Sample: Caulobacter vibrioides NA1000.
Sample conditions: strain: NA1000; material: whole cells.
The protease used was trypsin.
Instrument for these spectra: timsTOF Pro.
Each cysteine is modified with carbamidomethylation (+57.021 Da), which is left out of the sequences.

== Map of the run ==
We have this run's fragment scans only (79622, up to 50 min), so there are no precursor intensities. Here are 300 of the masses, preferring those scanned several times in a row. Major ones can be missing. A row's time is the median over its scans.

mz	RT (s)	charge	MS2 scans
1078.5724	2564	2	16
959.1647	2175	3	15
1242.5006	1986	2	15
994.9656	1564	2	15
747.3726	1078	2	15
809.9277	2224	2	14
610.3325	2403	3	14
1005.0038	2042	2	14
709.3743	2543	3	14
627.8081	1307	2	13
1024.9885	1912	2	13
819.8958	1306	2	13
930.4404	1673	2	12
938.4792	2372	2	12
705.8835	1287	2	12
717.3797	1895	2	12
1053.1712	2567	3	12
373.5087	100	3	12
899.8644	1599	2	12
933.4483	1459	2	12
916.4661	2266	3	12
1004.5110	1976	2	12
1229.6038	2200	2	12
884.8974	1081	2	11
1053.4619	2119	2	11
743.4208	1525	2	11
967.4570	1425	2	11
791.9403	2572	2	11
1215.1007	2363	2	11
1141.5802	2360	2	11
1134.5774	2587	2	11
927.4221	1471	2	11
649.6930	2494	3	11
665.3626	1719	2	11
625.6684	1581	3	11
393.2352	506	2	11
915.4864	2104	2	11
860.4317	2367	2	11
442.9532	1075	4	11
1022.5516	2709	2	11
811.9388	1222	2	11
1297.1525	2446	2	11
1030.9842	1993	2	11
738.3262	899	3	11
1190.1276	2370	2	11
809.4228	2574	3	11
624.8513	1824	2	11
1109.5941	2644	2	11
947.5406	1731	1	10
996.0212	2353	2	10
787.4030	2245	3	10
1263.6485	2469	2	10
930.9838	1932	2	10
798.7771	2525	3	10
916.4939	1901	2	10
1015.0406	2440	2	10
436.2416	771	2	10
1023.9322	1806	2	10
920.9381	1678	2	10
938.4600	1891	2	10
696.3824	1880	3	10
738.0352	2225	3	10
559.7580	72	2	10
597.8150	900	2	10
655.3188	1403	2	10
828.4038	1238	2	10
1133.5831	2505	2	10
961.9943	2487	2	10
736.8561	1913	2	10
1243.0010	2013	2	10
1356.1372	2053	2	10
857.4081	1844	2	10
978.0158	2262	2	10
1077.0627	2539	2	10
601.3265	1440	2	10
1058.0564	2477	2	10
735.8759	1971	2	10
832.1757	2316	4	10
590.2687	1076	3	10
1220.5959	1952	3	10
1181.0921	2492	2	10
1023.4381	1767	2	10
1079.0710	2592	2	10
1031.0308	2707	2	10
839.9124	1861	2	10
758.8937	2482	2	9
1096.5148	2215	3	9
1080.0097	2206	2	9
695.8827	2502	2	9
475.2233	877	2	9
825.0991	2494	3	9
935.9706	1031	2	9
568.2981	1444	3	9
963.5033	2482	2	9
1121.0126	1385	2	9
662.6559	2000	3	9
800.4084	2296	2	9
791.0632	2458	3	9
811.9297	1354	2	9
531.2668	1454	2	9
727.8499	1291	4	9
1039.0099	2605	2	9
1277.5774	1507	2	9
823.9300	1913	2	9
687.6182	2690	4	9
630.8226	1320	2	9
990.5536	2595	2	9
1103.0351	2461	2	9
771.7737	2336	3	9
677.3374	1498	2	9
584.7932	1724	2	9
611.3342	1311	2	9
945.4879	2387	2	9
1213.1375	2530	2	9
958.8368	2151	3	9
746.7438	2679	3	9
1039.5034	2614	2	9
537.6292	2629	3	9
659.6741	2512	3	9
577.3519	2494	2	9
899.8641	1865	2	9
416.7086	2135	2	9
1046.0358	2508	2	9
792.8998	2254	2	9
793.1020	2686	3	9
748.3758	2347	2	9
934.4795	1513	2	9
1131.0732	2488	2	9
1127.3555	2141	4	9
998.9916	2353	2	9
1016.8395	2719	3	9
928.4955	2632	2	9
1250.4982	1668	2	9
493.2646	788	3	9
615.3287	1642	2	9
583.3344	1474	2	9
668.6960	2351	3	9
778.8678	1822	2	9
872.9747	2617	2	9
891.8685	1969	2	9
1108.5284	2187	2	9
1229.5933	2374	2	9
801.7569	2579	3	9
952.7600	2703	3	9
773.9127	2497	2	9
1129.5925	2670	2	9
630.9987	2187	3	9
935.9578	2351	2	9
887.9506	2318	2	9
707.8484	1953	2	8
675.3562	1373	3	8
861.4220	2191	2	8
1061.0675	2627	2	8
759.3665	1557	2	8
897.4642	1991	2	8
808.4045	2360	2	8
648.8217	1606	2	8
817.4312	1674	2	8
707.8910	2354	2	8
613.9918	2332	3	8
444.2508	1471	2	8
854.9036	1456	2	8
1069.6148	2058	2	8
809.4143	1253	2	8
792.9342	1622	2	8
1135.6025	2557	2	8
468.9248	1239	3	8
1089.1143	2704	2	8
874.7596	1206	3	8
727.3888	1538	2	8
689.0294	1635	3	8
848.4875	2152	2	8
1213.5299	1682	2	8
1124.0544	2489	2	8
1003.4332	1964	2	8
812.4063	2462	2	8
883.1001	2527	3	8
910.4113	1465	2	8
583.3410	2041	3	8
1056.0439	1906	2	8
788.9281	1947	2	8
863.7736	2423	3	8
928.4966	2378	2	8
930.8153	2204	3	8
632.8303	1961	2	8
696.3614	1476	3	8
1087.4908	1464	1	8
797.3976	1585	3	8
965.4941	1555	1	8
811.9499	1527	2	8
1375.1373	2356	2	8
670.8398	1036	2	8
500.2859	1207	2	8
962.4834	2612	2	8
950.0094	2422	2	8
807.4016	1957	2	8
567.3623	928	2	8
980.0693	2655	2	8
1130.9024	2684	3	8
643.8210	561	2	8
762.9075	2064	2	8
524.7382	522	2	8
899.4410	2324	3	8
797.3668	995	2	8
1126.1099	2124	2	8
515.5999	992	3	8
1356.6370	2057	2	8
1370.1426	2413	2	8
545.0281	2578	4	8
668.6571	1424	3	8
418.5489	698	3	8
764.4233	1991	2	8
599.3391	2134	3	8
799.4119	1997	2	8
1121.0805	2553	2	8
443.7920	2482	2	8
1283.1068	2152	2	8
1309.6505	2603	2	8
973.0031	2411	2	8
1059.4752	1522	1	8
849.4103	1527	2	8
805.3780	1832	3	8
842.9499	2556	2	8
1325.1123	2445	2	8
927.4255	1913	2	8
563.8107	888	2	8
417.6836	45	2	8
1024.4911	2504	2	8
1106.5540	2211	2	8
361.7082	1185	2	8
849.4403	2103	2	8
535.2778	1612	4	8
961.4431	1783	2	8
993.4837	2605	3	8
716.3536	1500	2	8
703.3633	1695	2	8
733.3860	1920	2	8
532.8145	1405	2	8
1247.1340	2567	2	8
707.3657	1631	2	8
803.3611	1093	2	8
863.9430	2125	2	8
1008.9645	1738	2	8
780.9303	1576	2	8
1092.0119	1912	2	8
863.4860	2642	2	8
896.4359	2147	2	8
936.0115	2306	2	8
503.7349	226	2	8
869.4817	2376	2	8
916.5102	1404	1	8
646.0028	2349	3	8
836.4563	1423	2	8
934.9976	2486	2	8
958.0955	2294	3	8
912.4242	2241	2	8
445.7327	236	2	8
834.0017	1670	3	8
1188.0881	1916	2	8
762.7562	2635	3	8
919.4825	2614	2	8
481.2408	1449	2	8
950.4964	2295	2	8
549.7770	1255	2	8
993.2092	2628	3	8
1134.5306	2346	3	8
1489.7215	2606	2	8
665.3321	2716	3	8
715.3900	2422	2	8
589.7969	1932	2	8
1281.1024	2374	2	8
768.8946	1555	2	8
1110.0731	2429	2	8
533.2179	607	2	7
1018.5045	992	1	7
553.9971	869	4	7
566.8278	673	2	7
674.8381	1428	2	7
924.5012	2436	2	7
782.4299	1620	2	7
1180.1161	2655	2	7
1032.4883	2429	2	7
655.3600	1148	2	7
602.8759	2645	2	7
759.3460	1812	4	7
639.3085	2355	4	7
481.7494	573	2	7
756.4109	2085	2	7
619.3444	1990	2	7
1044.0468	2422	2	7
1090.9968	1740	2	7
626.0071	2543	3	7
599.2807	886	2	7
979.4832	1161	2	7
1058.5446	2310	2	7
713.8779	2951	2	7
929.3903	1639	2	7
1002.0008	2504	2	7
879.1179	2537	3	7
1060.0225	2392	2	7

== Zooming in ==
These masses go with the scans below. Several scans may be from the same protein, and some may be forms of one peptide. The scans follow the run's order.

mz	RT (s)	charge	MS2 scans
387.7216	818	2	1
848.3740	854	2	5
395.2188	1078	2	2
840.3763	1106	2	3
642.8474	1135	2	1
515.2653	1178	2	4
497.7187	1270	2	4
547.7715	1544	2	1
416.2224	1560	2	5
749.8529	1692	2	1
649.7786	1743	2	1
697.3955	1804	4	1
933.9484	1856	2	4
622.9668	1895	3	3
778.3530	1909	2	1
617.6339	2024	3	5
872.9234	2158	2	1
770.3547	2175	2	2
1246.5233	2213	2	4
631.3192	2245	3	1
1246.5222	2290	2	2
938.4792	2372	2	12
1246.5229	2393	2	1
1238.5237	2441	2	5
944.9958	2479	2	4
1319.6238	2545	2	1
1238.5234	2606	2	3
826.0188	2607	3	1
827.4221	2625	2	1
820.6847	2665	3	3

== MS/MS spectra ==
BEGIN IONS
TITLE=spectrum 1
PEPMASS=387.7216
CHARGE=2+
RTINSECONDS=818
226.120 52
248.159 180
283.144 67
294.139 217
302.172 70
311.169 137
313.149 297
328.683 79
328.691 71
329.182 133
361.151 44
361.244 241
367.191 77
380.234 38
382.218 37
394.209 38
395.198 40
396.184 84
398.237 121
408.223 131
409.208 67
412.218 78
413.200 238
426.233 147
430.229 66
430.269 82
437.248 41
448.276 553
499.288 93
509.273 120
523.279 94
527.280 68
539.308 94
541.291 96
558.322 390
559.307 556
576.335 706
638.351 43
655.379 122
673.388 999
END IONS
Top candidate: TPQSLTK
Probability: 99%
Other candidates: none close
Protein: Pyruvate, phosphate dikinase (CCNA_01538, A0A0H3C7L8)
Peaks accounted for: 673.388 y6, 576.335 y5, 559.307 y5-NH3, 448.276 y4, 558.322 y5-H2O, 313.149 int PQS, 361.244 y3, 248.159 y2, 426.233 int PQSL, 311.169 int QSL-H2O, 329.182 int QSL, 655.379 y6-H2O, 509.273 b5-H2O, 499.288 a5, 396.184 b4-H2O, 430.269 y4-H2O, 328.683 y6-NH3²⁺, 302.172 int SLT, 527.280 b5, 430.229 int QSLT, 226.120 int PQ

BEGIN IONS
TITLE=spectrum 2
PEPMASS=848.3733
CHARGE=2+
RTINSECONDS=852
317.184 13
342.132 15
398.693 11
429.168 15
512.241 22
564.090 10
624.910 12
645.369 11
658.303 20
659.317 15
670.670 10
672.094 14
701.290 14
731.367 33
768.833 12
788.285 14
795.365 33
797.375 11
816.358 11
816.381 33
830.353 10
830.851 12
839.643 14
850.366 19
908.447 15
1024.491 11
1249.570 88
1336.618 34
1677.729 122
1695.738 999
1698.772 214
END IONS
Top candidate: EETSPEDIHGM(+15.99)HAAR
Probability: 90%
Other candidates: none close
Protein: Pyruvate, phosphate dikinase (CCNA_01538, A0A0H3C7L8)
Peaks accounted for: 1695.738 precursor, 1249.570 y11, 795.365 y7, 731.367 y7-CH4SO, 512.241 y9²⁺, 658.303 y6, 342.132 b3-H2O, 908.447 y8, 788.285 b7

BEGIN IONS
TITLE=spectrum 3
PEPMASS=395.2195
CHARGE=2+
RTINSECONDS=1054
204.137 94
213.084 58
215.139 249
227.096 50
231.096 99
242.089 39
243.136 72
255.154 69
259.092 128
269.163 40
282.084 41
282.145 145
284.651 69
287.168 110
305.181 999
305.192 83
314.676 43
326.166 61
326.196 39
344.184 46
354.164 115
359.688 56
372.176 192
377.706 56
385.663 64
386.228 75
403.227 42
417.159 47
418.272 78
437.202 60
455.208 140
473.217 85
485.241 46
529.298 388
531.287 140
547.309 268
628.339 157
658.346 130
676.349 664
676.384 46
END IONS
Top candidate: IEEITGK
Probability: 98%
Other candidates: none close
Protein: Pyruvate, phosphate dikinase (CCNA_01538, A0A0H3C7L8)
Peaks accounted for: 305.181 y3, 676.349 y6, 529.298 y5-H2O, 547.309 y5, 215.139 a2, 372.176 b3, 658.346 y6-H2O, 259.092 int EE, 354.164 b3-H2O, 287.168 y3-H2O, 231.096 int EE-CO, 204.137 y2, 418.272 y4, 243.136 b2, 344.184 a3

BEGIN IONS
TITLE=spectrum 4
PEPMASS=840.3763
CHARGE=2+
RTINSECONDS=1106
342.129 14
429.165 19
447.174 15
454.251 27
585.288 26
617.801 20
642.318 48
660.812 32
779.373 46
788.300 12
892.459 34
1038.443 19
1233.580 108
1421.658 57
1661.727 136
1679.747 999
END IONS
Relative to scan 2, the neutral mass is about 15.99 Da lighter. The peaks in common include scan 2's b7. Moved by the same mass: that scan's y6 to 642.318, y7 to 779.373, y8 to 892.459, y11 to 1233.580.
Top candidate: EETSPEDIHGMHAAR
Probability: 99%
Other candidates: none close
Protein: Pyruvate, phosphate dikinase (CCNA_01538, A0A0H3C7L8)
Peaks accounted for: 1679.747 precursor, 1233.580 y11, 1421.658 y13, 642.318 y6, 779.373 y7, 892.459 y8, 660.812 y12²⁺, 454.251 y4, 585.288 y5, 429.165 b4-H2O, 1038.443 b9, 447.174 b4, 342.129 b3-H2O, 788.300 b7

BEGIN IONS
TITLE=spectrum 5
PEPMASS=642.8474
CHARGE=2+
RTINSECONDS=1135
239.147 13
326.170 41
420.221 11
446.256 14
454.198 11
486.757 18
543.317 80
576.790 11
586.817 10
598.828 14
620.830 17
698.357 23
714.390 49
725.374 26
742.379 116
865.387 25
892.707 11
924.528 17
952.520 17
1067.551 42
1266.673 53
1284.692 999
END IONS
Top candidate: VRANAETPLDAK
Probability: 90%
Other candidates: none close
Protein: Pyruvate, phosphate dikinase (CCNA_01538, A0A0H3C7L8)
Peaks accounted for: 1284.692 precursor, 742.379 b7, 543.317 y5, 714.390 a7, 1067.551 b10, 924.528 a9, 952.520 b9, 446.256 y4, 239.147 b2-NH3, 420.221 b8²⁺

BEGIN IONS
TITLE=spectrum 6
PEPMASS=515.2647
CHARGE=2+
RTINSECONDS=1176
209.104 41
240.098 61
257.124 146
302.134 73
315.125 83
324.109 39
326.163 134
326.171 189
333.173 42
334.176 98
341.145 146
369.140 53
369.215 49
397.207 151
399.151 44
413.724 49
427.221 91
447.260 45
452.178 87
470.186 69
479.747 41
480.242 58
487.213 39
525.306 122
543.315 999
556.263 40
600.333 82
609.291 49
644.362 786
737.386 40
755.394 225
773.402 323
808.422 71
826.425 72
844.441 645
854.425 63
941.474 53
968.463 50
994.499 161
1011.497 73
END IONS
Top candidate: ANAETPLDAK
Probability: 99%
Other candidates: none close
Protein: Pyruvate, phosphate dikinase (CCNA_01538, A0A0H3C7L8)
Peaks accounted for: 543.315 y5, 644.362 y6, 844.441 y8, 773.402 y7, 755.394 y7-H2O, 326.171 int PLD, 397.207 int PLDA, 257.124 b3, 525.306 y5-H2O, 427.221 int TPLD, 302.134 int AET, 826.425 y8-H2O, 470.186 b5-NH3, 240.098 b3-NH3, 369.140 b4-NH3, 413.724 y8-H2O²⁺, 333.173 y3, 479.747 y9²⁺, 487.213 b5

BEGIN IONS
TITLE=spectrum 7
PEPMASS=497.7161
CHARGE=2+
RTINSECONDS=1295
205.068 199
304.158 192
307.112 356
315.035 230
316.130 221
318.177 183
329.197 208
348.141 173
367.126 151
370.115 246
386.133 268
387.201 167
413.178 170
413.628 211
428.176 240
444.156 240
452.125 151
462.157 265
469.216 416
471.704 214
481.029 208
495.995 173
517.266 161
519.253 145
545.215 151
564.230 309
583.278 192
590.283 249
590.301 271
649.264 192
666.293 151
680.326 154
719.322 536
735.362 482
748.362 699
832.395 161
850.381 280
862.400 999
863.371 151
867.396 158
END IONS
Top candidate: MDSAAWGEK
Probability: 90%
Other candidates: none close
Protein: Dienelactone hydrolase-related protein (CCNA_00085, A0A0H3C4G2)
Peaks accounted for: 748.362 y7, 590.301 y5, 519.253 y4

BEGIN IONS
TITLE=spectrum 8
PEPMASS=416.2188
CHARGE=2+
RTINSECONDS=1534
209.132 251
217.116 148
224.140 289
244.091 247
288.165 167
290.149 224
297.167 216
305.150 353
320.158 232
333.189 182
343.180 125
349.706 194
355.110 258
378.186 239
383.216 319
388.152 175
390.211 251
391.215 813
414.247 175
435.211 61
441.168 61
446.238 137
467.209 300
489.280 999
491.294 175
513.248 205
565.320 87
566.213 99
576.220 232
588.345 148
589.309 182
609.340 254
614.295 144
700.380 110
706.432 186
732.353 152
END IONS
Top candidate: DQVVGWK
Probability: 90%
Other candidates: none close
Protein: Dienelactone hydrolase-related protein (CCNA_00085, A0A0H3C4G2)
Peaks accounted for: 489.280 y4, 390.211 y3, 244.091 b2, 333.189 y2, 588.345 y5

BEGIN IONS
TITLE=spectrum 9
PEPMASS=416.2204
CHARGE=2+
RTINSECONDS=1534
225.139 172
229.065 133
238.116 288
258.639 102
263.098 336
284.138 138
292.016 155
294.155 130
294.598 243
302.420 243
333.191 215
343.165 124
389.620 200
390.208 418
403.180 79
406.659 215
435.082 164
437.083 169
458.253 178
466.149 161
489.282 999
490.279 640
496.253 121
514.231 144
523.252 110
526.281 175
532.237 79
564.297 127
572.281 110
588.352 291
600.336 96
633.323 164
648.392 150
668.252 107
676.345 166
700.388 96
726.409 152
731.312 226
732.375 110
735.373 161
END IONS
The same precursor as scan 8 and at about the same time. Shared peaks include that scan's y2, y3, y4 and y5.
Top candidate: DQVVGWK
Probability: 95%
Other candidates: none close
Protein: Dienelactone hydrolase-related protein (CCNA_00085, A0A0H3C4G2)
Peaks accounted for: 489.282 y4, 390.208 y3, 588.352 y5, 333.191 y2, 343.165 b3

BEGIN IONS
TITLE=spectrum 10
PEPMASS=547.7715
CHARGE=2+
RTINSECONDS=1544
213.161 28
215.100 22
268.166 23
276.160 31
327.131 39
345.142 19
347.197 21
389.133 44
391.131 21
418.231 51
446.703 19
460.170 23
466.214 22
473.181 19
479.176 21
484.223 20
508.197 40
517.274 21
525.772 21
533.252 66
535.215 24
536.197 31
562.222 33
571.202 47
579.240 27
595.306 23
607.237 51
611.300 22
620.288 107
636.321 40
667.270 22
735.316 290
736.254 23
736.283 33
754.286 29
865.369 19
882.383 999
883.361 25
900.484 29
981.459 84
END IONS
Top candidate: IVFDSDAAEK
Probability: 99%
Other candidates: none close
Protein: Pyruvate, phosphate dikinase (CCNA_01538, A0A0H3C7L8) (or a close relative)
Peaks accounted for: 882.383 y8, 735.316 y7, 620.288 y6, 981.459 y9, 533.252 y5, 418.231 y4, 389.133 int DSDA, 276.160 y2, 213.161 b2, 347.197 y3, 345.142 int SDAA, 865.369 y8-NH3

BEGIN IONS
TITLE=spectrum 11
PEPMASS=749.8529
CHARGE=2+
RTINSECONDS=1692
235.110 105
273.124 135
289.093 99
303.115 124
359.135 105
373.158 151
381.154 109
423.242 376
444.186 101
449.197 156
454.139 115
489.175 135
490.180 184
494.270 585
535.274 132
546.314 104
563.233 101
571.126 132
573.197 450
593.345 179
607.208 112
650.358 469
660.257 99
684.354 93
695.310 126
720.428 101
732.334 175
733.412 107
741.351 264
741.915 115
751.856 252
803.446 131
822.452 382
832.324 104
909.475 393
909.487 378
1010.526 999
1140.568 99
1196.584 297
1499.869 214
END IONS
Top candidate: GNMGETSATGVAFTR
Probability: 99%
Other candidates: none close
Protein: Pyruvate, phosphate dikinase (CCNA_01538, A0A0H3C7L8)
Peaks accounted for: 1010.526 y10, 494.270 y4, 650.358 y6, 573.197 b6-NH3, 909.475 y9, 822.452 y8, 423.242 y3, 1196.584 y12, 741.351 precursor-NH3²⁺, 593.345 y5, 489.175 b5, 303.115 b3, 733.412 y7-H2O, 832.324 b9-NH3

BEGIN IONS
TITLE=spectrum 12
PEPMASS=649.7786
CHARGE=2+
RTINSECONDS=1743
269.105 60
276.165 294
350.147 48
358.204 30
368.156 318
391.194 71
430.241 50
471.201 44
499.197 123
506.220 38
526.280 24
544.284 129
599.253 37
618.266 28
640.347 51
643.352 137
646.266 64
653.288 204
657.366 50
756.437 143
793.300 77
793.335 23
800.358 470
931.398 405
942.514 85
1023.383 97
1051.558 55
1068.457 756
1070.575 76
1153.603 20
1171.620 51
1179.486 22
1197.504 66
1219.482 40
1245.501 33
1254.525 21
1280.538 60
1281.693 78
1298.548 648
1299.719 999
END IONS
Top candidate: TEHMFFDDTR
Probability: 99%
Other candidates: none close
Protein: Pyruvate, phosphate dikinase (CCNA_01538, A0A0H3C7L8)
Peaks accounted for: 1068.457 y8, 1298.548 precursor, 800.358 y6, 931.398 y7, 368.156 b3, 276.165 y2, 653.288 y5, 499.197 b4, 1023.383 b8, 391.194 y3, 1197.504 y9, 646.266 b5, 269.105 int HM, 350.147 b3-H2O, 471.201 a4, 506.220 y4, 599.253 y9²⁺, 793.335 b6, 1179.486 y9-H2O
Probable second peptide in the scan: KTQWLVNPTGR, 2+, precursor 650.36. Ions: 430.241 y4, 544.284 b4, 643.352 y6, 756.437 b6, 942.514 y8, 1070.575 y9, 1171.620 y10

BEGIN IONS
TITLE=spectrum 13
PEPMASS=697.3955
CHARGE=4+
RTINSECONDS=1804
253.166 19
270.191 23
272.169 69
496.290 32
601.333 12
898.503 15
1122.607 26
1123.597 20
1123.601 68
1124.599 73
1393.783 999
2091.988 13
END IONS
Top candidate: AWPLMRSVLFETLRLYPSAPLIGR
Probability: 60%
Other candidates: none close
Protein: Cytochrome P450 (B7Z12_20405, A0A258CRA0), if the peptide is right
Peaks accounted for: 1393.783 precursor²⁺, 898.503 b15-H2O²⁺, 601.333 b10²⁺

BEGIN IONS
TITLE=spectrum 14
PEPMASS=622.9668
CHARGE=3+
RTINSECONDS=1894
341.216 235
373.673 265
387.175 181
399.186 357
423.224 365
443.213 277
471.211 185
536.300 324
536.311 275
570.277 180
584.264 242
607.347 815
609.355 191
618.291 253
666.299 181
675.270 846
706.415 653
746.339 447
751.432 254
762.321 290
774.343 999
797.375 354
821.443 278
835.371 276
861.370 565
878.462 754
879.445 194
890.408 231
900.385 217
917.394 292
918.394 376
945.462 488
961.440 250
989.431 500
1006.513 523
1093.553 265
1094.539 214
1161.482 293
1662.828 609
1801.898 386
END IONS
Top candidate: GM(+15.99)GRPCVSGAGDVAIFEK
Probability: 99%
Other candidates: none close
Protein: Pyruvate, phosphate dikinase (CCNA_01538, A0A0H3C7L8)
Peaks accounted for: 774.343 b7, 675.270 b6, 607.347 y5, 878.462 y8, 706.415 y6, 1662.828 y16, 861.370 b8, 1006.513 y10, 989.431 b10, 918.394 b9, 423.224 y3, 797.375 b8-CH4SO, 1161.482 b12, 821.443 y7, 536.311 y4, 1093.553 y11, 961.440 a10, 900.385 b9-H2O, 471.211 int GRPC, 666.299 b14²⁺

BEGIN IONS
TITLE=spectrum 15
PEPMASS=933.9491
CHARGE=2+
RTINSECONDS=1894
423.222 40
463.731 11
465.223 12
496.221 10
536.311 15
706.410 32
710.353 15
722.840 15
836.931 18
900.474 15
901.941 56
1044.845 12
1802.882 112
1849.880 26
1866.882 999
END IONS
Same neutral mass as scan 14, at another charge and at about the same time. Recurring here: that scan's y3, y4 and y6.
Top candidate: GM(+15.99)GRPCVSGAGDVAIFEK
Probability: 60%
Other candidates: none close
Protein: Pyruvate, phosphate dikinase (CCNA_01538, A0A0H3C7L8), if the peptide is right
Peaks accounted for: 1866.882 precursor, 901.941 precursor-CH4SO²⁺, 423.222 y3, 706.410 y6, 722.840 b15²⁺, 536.311 y4

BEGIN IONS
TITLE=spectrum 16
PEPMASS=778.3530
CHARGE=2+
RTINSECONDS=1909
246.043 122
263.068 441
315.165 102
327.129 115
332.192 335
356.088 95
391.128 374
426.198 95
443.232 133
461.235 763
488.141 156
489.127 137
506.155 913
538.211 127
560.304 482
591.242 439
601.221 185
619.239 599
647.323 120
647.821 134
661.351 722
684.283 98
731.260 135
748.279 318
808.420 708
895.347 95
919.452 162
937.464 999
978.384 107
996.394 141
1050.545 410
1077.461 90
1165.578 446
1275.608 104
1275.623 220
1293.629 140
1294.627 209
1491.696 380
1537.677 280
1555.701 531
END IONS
Top candidate: DM(+15.99)QDIEFTVEQGK
Probability: 99%
Other candidates: none close
Protein: Pyruvate, phosphate dikinase (CCNA_01538, A0A0H3C7L8)
Peaks accounted for: 937.464 y8, 506.155 b4, 461.235 y4, 661.351 y6, 808.420 y7, 619.239 b5, 1555.701 precursor, 560.304 y5, 1165.578 y10, 263.068 b2, 591.242 a5, 1050.545 y9, 391.128 b3, 332.192 y3, 748.279 b6, 1275.623 y11-H2O, 1294.627 y11 M+1, 601.221 b5-H2O, 919.452 y8-H2O, 488.141 b4-H2O, 996.394 b8, 1293.629 y11, 489.127 b4-NH3, 731.260 b6-NH3, 647.821 y11²⁺ M+1, 647.323 y11²⁺, 327.129 b3-CH4SO, 978.384 b8-H2O, 315.165 y3-NH3, 684.283 b6-CH4SO, 895.347 b7, 1077.461 b9-H2O

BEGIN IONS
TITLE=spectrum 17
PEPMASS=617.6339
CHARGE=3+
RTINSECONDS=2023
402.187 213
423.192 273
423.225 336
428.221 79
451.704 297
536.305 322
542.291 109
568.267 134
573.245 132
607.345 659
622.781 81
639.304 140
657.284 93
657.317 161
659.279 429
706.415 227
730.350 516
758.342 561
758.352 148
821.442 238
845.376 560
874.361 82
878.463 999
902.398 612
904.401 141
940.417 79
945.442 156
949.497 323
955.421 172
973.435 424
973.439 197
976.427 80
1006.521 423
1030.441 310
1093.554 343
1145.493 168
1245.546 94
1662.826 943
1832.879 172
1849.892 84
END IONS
Compared with scan 14, this peptide measures about 16.00 Da lighter. The peaks in common include that scan's y4, y5, y6, y7, y8, y10, y11 and y16. Shifted by that mass: scan 14's b6 to 659.279, b7 to 758.342, b8 to 845.376, b9 to 902.398, b10 to 973.435.
Top candidate: GMGRPCVSGAGDVAIFEK
Probability: 99%
Other candidates: none close
Protein: Pyruvate, phosphate dikinase (CCNA_01538, A0A0H3C7L8)
Peaks accounted for: 878.463 y8, 1662.826 y16, 607.345 y5, 902.398 b9, 758.342 b7, 845.376 b8, 730.350 a7, 659.279 b6, 973.435 b10, 1006.521 y10, 1093.554 y11, 423.225 y3, 949.497 y9, 536.305 y4, 451.704 b9²⁺, 423.192 b8²⁺, 821.442 y7, 706.415 y6, 955.421 b10-H2O, 1145.493 b12, 945.442 a10, 573.245 b12²⁺, 622.781 b13²⁺

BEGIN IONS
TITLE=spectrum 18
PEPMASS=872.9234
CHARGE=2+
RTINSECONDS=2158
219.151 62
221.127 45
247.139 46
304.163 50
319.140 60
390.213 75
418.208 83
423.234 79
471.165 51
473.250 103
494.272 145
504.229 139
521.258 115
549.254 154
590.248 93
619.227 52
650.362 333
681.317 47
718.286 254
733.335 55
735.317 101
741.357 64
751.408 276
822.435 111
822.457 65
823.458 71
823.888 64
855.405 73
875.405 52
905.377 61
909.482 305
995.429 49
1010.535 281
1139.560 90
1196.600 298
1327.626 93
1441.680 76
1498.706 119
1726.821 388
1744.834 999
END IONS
Against scan 11, this peptide measures about 246.14 Da heavier. The peaks in common include scan 11's y3, y4, y6, y8, y9, y10 and y12. Moved by the same mass: that scan's b3 to 549.254 (b5 here), b5 to 735.317 (b7 here).
Top candidate: VFGNMGETSATGVAFTR
Probability: 99%
Other candidates: none close
Protein: Pyruvate, phosphate dikinase (CCNA_01538, A0A0H3C7L8)
Peaks accounted for: 1744.834 precursor, 650.362 y6, 909.482 y9, 1196.600 y12, 1010.535 y10, 751.408 y7, 718.286 b7-NH3, 549.254 b5, 494.272 y4, 1498.706 y15, 521.258 a5, 735.317 b7, 1327.626 y13, 1139.560 y11, 418.208 b4, 423.234 y3, 1441.680 y14, 390.213 a4, 822.457 y8, 219.151 a2, 905.377 b9-H2O, 319.140 int FGN, 304.163 b3

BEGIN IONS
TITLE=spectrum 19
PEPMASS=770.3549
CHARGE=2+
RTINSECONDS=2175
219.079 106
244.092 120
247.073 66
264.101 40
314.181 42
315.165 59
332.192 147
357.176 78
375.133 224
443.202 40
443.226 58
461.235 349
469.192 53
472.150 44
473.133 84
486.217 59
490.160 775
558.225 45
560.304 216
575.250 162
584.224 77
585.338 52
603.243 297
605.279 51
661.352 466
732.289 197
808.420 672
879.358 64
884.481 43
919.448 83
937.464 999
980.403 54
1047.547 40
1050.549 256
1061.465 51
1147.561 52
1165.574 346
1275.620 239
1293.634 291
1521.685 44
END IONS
Against scan 16, this peptide measures about 16.00 Da lighter. Shared peaks include that scan's y4, y5, y6, y7, y8, y9, y10 and y11. Moved by the same mass: scan 16's b2 to 247.073, b3 to 375.133, b4 to 490.160, b5 to 603.243, b6 to 732.289.
Top candidate: DMQDIEFTVEQGK
Probability: 99%
Other candidates: none close
Protein: Pyruvate, phosphate dikinase (CCNA_01538, A0A0H3C7L8)
Peaks accounted for: 937.464 y8, 490.160 b4, 808.420 y7, 661.352 y6, 461.235 y4, 1165.574 y10, 603.243 b5, 1293.634 y11, 1050.549 y9, 1275.620 y11-H2O, 375.133 b3, 560.304 y5, 732.289 b6, 575.250 a5, 332.192 y3, 244.092 int QD, 219.079 a2, 473.133 b4-NH3, 919.448 y8-H2O, 357.176 int QDI, 247.073 b2, 879.358 b7, 315.165 y3-NH3, 486.217 int QDIE, 443.226 y4-H2O, 980.403 b8, 1147.561 y10-H2O, 1061.465 b9-H2O, 472.150 b4-H2O, 314.181 y3-H2O

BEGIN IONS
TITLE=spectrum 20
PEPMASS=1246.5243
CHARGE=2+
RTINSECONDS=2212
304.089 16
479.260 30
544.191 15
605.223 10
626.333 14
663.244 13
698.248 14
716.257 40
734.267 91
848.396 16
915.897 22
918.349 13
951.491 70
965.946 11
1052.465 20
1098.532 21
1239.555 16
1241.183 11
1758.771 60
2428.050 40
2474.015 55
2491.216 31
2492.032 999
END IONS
Top candidate: EEMGDTAPSM(+15.99)EEAM(+15.99)PEVFGQFK
Probability: 90%
Other candidates: none close
Protein: Pyruvate, phosphate dikinase (CCNA_01538, A0A0H3C7L8)
Peaks accounted for: 2492.032 precursor, 734.267 b7, 951.491 y8, 1758.771 y15, 716.257 b7-H2O, 479.260 y4, 1098.532 y9, 626.333 y5, 918.349 b9, 965.946 y17²⁺

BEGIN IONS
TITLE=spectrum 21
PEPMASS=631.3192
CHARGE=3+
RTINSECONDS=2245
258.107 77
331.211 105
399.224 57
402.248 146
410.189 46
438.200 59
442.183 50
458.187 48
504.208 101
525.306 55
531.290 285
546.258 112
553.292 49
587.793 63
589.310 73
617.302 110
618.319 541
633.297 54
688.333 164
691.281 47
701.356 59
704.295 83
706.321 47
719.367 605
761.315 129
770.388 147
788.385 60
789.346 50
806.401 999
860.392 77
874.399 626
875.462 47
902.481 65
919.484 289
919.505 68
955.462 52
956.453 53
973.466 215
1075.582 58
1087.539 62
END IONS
Top candidate: IAVDM(+15.99)AAEGVISTSEAVGR
Probability: 99%
Other candidates: none close
Protein: Pyruvate, phosphate dikinase (CCNA_01538, A0A0H3C7L8)
Peaks accounted for: 806.401 y8, 874.399 b9, 719.367 y7, 618.319 y6, 919.484 y9, 531.290 y5, 973.466 b10, 688.333 b7, 402.248 y4, 546.258 b5, 617.302 b6, 331.211 y3, 258.107 int AEG, 788.385 y8-H2O, 701.356 y7-H2O, 1075.582 y11, 399.224 b4, 955.462 b10-H2O

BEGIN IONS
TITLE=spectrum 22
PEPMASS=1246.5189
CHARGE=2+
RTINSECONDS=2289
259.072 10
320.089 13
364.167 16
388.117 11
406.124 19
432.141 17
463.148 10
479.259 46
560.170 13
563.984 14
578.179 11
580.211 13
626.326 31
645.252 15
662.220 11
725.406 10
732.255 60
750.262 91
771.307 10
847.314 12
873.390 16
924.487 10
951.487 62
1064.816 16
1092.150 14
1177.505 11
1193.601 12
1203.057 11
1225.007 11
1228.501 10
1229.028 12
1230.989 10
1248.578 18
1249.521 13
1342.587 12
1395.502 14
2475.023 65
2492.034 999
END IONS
The same precursor as scan 20. A modification may sit on another residue here, which would move the fragments between the two sites. The peaks in common include that scan's y4, y5 and y8.
Top candidate: EEM(+15.99)GDTAPSMEEAM(+15.99)PEVFGQFK
Probability: 50%
Other candidates: EEM(+15.99)GDTAPSM(+15.99)EEAMPEVFGQFK (prob. 35%)
The doubt is over which residue is modified.
Protein: Pyruvate, phosphate dikinase (CCNA_01538, A0A0H3C7L8)
Peaks accounted for, taking the likeliest candidate: 2492.034 precursor, 750.262 b7, 951.487 y8, 732.255 b7-H2O, 479.259 y4, 626.326 y5, 406.124 b3, 645.252 int PSMEEA, 320.089 int M(+15.99)GD, 560.170 b5-H2O, 847.314 b8, 578.179 b5, 388.117 b3-H2O, 463.148 b4, 725.406 y6

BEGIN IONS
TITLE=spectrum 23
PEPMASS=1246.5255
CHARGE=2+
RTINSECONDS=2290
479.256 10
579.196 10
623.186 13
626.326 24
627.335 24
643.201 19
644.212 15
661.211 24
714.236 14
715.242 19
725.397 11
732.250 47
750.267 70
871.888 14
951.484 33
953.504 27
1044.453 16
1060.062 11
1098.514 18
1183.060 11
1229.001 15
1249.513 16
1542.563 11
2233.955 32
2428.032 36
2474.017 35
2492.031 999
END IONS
The same precursor as scan 20. A modification may sit on another residue here, which would move the fragments between the two sites. Recurring here: scan 20's y4, y5, y8 and y9.
Top candidate: EEM(+15.99)GDTAPSMEEAM(+15.99)PEVFGQFK
Probability: 85%
Other candidates: none close
Protein: Pyruvate, phosphate dikinase (CCNA_01538, A0A0H3C7L8)
Peaks accounted for: 2492.031 precursor, 750.267 b7, 732.250 b7-H2O, 951.484 y8, 2233.955 y20, 626.326 y5, 661.211 b6-H2O, 1098.514 y9, 871.888 y15²⁺, 725.397 y6, 479.256 y4

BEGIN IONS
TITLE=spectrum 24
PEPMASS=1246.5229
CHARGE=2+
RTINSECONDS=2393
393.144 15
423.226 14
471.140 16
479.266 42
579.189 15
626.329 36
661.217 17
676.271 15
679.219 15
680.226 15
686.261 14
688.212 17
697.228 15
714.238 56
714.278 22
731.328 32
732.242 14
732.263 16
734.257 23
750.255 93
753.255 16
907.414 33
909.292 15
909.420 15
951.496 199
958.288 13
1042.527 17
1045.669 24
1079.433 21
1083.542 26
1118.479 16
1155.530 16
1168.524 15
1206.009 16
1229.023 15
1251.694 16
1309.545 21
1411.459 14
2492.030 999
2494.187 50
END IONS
Top candidate: EEM(+15.99)GDTAPSMEEAM(+15.99)PEVFGQFK
Probability: 30%
Other candidates: EEM(+15.99)GDTAPSM(+15.99)EEAMPEVFGQFK (prob. 30%)
The doubt is over which residue is modified.
Protein: Pyruvate, phosphate dikinase (CCNA_01538, A0A0H3C7L8), if the peptide is right
Peaks accounted for, taking the likeliest candidate: 2492.030 precursor, 951.496 y8, 750.255 b7, 479.266 y4, 626.329 y5, 907.414 y16²⁺, 661.217 b6-H2O, 679.219 b6, 686.261 b7-CH4SO, 732.242 b7-H2O

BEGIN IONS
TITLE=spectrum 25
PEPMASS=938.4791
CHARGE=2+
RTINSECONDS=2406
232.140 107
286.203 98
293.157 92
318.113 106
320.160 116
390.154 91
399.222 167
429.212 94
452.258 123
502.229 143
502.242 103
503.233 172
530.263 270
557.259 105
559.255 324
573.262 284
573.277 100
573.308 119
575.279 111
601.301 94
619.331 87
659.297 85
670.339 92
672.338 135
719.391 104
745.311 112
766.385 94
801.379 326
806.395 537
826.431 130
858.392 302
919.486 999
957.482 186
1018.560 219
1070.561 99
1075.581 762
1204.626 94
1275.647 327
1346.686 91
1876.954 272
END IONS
Against scan 21, the neutral mass is about 15.99 Da lighter. Recurring here: scan 21's b4, y8, y9 and y11. Shifted by that mass: that scan's b5 to 530.263, b6 to 601.301, b7 to 672.338, b9 to 858.392, b10 to 957.482.
Top candidate: IAVDMAAEGVISTSEAVGR
Probability: 99%
Other candidates: none close
Protein: Pyruvate, phosphate dikinase (CCNA_01538, A0A0H3C7L8)
Peaks accounted for: 919.486 y9, 1075.581 y11, 806.395 y8, 1275.647 y13, 801.379 b8, 858.392 b9, 530.263 b5, 1018.560 y10, 957.482 b10, 399.222 b4, 672.338 b7, 573.308 a6, 232.140 y2, 318.113 int DMA, 1070.561 b11, 601.301 b6, 1204.626 y12, 1346.686 y14

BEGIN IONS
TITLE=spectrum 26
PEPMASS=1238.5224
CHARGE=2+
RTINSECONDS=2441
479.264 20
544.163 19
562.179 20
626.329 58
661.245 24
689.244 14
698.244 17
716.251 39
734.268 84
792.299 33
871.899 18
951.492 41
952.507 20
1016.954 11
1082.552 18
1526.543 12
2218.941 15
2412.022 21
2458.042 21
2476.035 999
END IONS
Compared with scan 20, the neutral mass is about 16.00 Da lighter. The peaks in common include scan 20's b7, y4, y5 and y8. Shifted by that mass: that scan's y9 to 1082.552.
Top candidate: EEMGDTAPSM(+15.99)EEAMPEVFGQFK
Probability: 75%
Other candidates: EEMGDTAPSMEEAM(+15.99)PEVFGQFK (prob. 15%)
The doubt is over which residue is modified.
Protein: Pyruvate, phosphate dikinase (CCNA_01538, A0A0H3C7L8)
Peaks accounted for, taking the likeliest candidate: 2476.035 precursor, 734.268 b7, 626.329 y5, 951.492 y8, 716.251 b7-H2O, 479.264 y4, 562.179 b5, 544.163 b5-H2O, 871.899 y15²⁺, 1082.552 y9

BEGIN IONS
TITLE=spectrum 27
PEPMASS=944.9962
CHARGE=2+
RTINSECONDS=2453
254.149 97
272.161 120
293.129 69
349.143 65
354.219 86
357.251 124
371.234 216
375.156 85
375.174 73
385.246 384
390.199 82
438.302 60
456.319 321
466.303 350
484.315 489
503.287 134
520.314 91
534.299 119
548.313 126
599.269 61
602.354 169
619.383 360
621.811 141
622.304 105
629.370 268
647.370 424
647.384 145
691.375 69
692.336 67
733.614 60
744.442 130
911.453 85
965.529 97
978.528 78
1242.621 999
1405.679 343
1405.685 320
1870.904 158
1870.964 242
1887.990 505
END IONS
Top candidate: GTLLVYPYAGYGSLTASR
Probability: 85%
Other candidates: none close
Peaks accounted for: 1242.621 y12, 484.315 b5, 647.370 b6, 385.246 b4, 619.383 a6, 466.303 b5-H2O, 1405.679 y13, 456.319 a5, 629.370 b6-H2O, 621.811 y12²⁺, 357.251 a4, 272.161 b3, 254.149 b3-H2O, 911.453 y9, 978.528 b9, 691.375 y7

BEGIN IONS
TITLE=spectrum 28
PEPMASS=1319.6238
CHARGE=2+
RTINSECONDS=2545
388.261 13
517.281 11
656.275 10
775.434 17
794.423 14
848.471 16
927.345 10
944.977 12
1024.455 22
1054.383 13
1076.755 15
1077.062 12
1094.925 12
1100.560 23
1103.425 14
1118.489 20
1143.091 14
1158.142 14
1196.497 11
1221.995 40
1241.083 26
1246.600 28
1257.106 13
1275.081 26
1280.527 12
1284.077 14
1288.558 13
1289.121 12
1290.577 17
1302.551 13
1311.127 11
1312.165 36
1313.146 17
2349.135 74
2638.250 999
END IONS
Top candidate: ASMPGM(+15.99)M(+15.99)DTVLNLGLNDETVEGLAK
Probability: 55%
Other candidates: none close
Protein: Pyruvate, phosphate dikinase (CCNA_01538, A0A0H3C7L8), if the peptide is right
Peaks accounted for: 2638.250 precursor, 2349.135 y22, 1275.081 y24-H2O²⁺, 388.261 y4, 1280.527 b12, 1311.127 precursor-NH3²⁺

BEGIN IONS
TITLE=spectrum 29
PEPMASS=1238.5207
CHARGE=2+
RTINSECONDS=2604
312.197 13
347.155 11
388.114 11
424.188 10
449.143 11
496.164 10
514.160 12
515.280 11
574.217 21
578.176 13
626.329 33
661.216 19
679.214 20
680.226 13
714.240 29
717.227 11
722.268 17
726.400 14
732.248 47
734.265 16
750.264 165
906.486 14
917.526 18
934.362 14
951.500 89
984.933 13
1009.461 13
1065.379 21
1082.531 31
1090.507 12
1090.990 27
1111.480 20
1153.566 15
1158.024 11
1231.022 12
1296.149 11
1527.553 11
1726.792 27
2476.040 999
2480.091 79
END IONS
Against scan 20, the neutral mass is about 16.01 Da lighter. Shared peaks include that scan's y5 and y8. Moved by the same mass: that scan's y9 to 1082.531.
Top candidate: EEM(+15.99)GDTAPSMEEAMPEVFGQFK
Probability: 90%
Other candidates: none close
Protein: Pyruvate, phosphate dikinase (CCNA_01538, A0A0H3C7L8)
Peaks accounted for: 2476.040 precursor, 750.264 b7, 951.500 y8, 732.248 b7-H2O, 626.329 y5, 1082.531 y9, 1726.792 y15, 574.217 int PSMEE, 1065.379 b10, 679.214 b6, 661.216 b6-H2O, 722.268 a7, 1153.566 y10, 934.362 b9, 578.176 b5, 388.114 b3-H2O

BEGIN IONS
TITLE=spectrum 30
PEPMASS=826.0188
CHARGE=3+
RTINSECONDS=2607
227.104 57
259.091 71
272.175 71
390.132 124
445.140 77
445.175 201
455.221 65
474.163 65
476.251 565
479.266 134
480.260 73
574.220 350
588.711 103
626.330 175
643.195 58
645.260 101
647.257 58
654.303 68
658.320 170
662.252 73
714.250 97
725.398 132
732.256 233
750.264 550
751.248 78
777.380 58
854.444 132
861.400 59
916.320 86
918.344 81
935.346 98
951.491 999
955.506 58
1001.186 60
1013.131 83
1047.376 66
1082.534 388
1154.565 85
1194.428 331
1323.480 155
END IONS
Same neutral mass as scan 29, at another charge and at about the same time. Recurring here: that scan's b7, y5, y8 and y9.
Top candidate: EEM(+15.99)GDTAPSMEEAMPEVFGQFK
Probability: 90%
Other candidates: none close
Protein: Pyruvate, phosphate dikinase (CCNA_01538, A0A0H3C7L8)
Peaks accounted for: 951.491 y8, 476.251 y8²⁺, 750.264 b7, 1082.534 y9, 574.220 int PSMEE, 1194.428 b11, 732.256 b7-H2O, 445.175 int PSME, 626.330 y5, 658.320 int PEVFGQ, 1323.480 b12, 479.266 y4, 854.444 y7, 725.398 y6, 390.132 int MEE, 916.320 b9-H2O, 445.140 b4-H2O, 259.091 b2, 1047.376 b10-H2O, 227.104 int PE

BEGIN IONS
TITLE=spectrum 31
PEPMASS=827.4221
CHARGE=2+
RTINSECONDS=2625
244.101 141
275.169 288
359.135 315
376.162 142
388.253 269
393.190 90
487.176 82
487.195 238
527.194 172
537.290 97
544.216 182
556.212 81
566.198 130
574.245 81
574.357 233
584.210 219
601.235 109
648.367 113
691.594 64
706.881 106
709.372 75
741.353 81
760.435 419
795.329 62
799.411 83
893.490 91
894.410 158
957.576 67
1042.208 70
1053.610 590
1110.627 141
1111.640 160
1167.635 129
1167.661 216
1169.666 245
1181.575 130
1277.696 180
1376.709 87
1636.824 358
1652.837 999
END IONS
Top candidate: GWDQGGPPVWSVLAGK
Probability: 99%
Other candidates: none close
Protein: Dienelactone hydrolase-related protein (CCNA_00085, A0A0H3C4G2)
Peaks accounted for: 1053.610 y10, 760.435 y7, 359.135 b3, 275.169 y3, 388.253 y4, 487.195 b4, 574.357 y6, 584.210 b6-NH3, 1167.661 y12, 544.216 b5, 1277.696 y13-H2O, 527.194 b5-NH3, 1111.640 y11 M+1, 894.410 b9, 1110.627 y11, 648.367 y13²⁺, 601.235 b6, 795.329 b8

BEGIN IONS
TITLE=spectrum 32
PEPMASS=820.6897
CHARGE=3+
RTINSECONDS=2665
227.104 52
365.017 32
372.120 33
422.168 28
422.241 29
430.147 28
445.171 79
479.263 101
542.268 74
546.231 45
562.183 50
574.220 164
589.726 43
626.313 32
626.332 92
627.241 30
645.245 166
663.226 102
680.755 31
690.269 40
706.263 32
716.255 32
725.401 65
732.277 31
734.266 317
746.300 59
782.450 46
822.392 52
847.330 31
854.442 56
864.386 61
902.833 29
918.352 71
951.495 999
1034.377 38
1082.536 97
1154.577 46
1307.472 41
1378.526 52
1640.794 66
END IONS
Against scan 29, the neutral mass is about 15.98 Da lighter. The peaks in common include that scan's y5, y8 and y9. Moved by the same mass: scan 29's b5 to 562.183, b6 to 663.226.
Top candidate: EEMGDTAPSMEEAMPEVFGQFK
Probability: 99%
Other candidates: none close
Protein: Pyruvate, phosphate dikinase (CCNA_01538, A0A0H3C7L8)
Peaks accounted for: 951.495 y8, 734.266 b7, 574.220 int PSMEE, 663.226 b6, 479.263 y4, 1082.536 y9, 626.332 y5, 918.352 b9, 725.401 y6, 854.442 y7, 1378.526 b13, 227.104 int PE, 562.183 b5, 1307.472 b12, 372.120 b3-H2O, 716.255 b7-H2O, 422.241 y3

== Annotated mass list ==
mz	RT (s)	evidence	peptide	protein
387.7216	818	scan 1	TPQSLTK	Pyruvate, phosphate dikinase (A0A0H3C7L8)
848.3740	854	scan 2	EETSPEDIHGM(+15.99)HAAR	Pyruvate, phosphate dikinase (A0A0H3C7L8)
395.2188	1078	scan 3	IEEITGK	Pyruvate, phosphate dikinase (A0A0H3C7L8)
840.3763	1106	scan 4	EETSPEDIHGMHAAR	Pyruvate, phosphate dikinase (A0A0H3C7L8)
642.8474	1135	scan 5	VRANAETPLDAK	Pyruvate, phosphate dikinase (A0A0H3C7L8)
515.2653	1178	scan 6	ANAETPLDAK	Pyruvate, phosphate dikinase (A0A0H3C7L8)
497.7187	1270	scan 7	MDSAAWGEK	Dienelactone hydrolase-related protein (A0A0H3C4G2)
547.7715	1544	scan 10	IVFDSDAAEK	Pyruvate, phosphate dikinase (A0A0H3C7L8) (or a close relative)
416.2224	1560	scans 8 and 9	DQVVGWK	Dienelactone hydrolase-related protein (A0A0H3C4G2)
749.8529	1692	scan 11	GNMGETSATGVAFTR	Pyruvate, phosphate dikinase (A0A0H3C7L8)
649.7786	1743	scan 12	TEHMFFDDTR	Pyruvate, phosphate dikinase (A0A0H3C7L8)
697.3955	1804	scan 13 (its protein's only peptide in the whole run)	AWPLMRSVLFETLRLYPSAPLIGR (uncertain)	Cytochrome P450 (A0A258CRA0), if the peptide is right (rests on one peptide)
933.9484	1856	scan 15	GM(+15.99)GRPCVSGAGDVAIFEK (uncertain)	Pyruvate, phosphate dikinase (A0A0H3C7L8), if the peptide is right
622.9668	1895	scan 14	GM(+15.99)GRPCVSGAGDVAIFEK	Pyruvate, phosphate dikinase (A0A0H3C7L8)
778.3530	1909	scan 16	DM(+15.99)QDIEFTVEQGK	Pyruvate, phosphate dikinase (A0A0H3C7L8)
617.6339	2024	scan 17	GMGRPCVSGAGDVAIFEK	Pyruvate, phosphate dikinase (A0A0H3C7L8)
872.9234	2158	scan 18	VFGNMGETSATGVAFTR	Pyruvate, phosphate dikinase (A0A0H3C7L8)
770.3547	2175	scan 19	DMQDIEFTVEQGK	Pyruvate, phosphate dikinase (A0A0H3C7L8)
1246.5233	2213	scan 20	EEMGDTAPSM(+15.99)EEAM(+15.99)PEVFGQFK	Pyruvate, phosphate dikinase (A0A0H3C7L8)
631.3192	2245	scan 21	IAVDM(+15.99)AAEGVISTSEAVGR	Pyruvate, phosphate dikinase (A0A0H3C7L8)
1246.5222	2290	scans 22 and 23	EEM(+15.99)GDTAPSMEEAM(+15.99)PEVFGQFK	Pyruvate, phosphate dikinase (A0A0H3C7L8)
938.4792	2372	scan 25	IAVDMAAEGVISTSEAVGR	Pyruvate, phosphate dikinase (A0A0H3C7L8)
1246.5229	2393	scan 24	EEM(+15.99)GDTAPSMEEAM(+15.99)PEVFGQFK (only a guess)	Pyruvate, phosphate dikinase (A0A0H3C7L8), if the peptide is right
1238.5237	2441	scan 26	EEMGDTAPSM(+15.99)EEAMPEVFGQFK (site uncertain)	Pyruvate, phosphate dikinase (A0A0H3C7L8)
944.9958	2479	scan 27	GTLLVYPYAGYGSLTASR	-
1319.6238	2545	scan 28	ASMPGM(+15.99)M(+15.99)DTVLNLGLNDETVEGLAK (uncertain)	Pyruvate, phosphate dikinase (A0A0H3C7L8), if the peptide is right
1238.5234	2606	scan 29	EEM(+15.99)GDTAPSMEEAMPEVFGQFK	Pyruvate, phosphate dikinase (A0A0H3C7L8)
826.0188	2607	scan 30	EEM(+15.99)GDTAPSMEEAMPEVFGQFK	Pyruvate, phosphate dikinase (A0A0H3C7L8)
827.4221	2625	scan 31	GWDQGGPPVWSVLAGK	Dienelactone hydrolase-related protein (A0A0H3C4G2)
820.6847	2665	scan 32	EEMGDTAPSMEEAMPEVFGQFK	Pyruvate, phosphate dikinase (A0A0H3C7L8)

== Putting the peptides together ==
- Scans 1, 2, 3, 4, 5, 6, 10, 11, 12, 14, 16, 17, 18, 19, 20, 21, 22, 23, 25, 26, 29, 30 and 32: 13 peptides of Pyruvate, phosphate dikinase (CCNA_01538, A0A0H3C7L8). These scans cover residues 83-89, 253-269, 297-303, 307-328, 340-352, 371-389, 427-436, 449-463, 482-499, 556-567 and 582-591 of its 896 residues. 1 of the peptides could also come from a close relative. Scans 15, 24 and 28 may belong here too.
- Scans 7, 8, 9 and 31: 3 peptides of Dienelactone hydrolase-related protein (CCNA_00085, A0A0H3C4G2). These scans cover residues 3-11 and 170-192 of its 252 residues.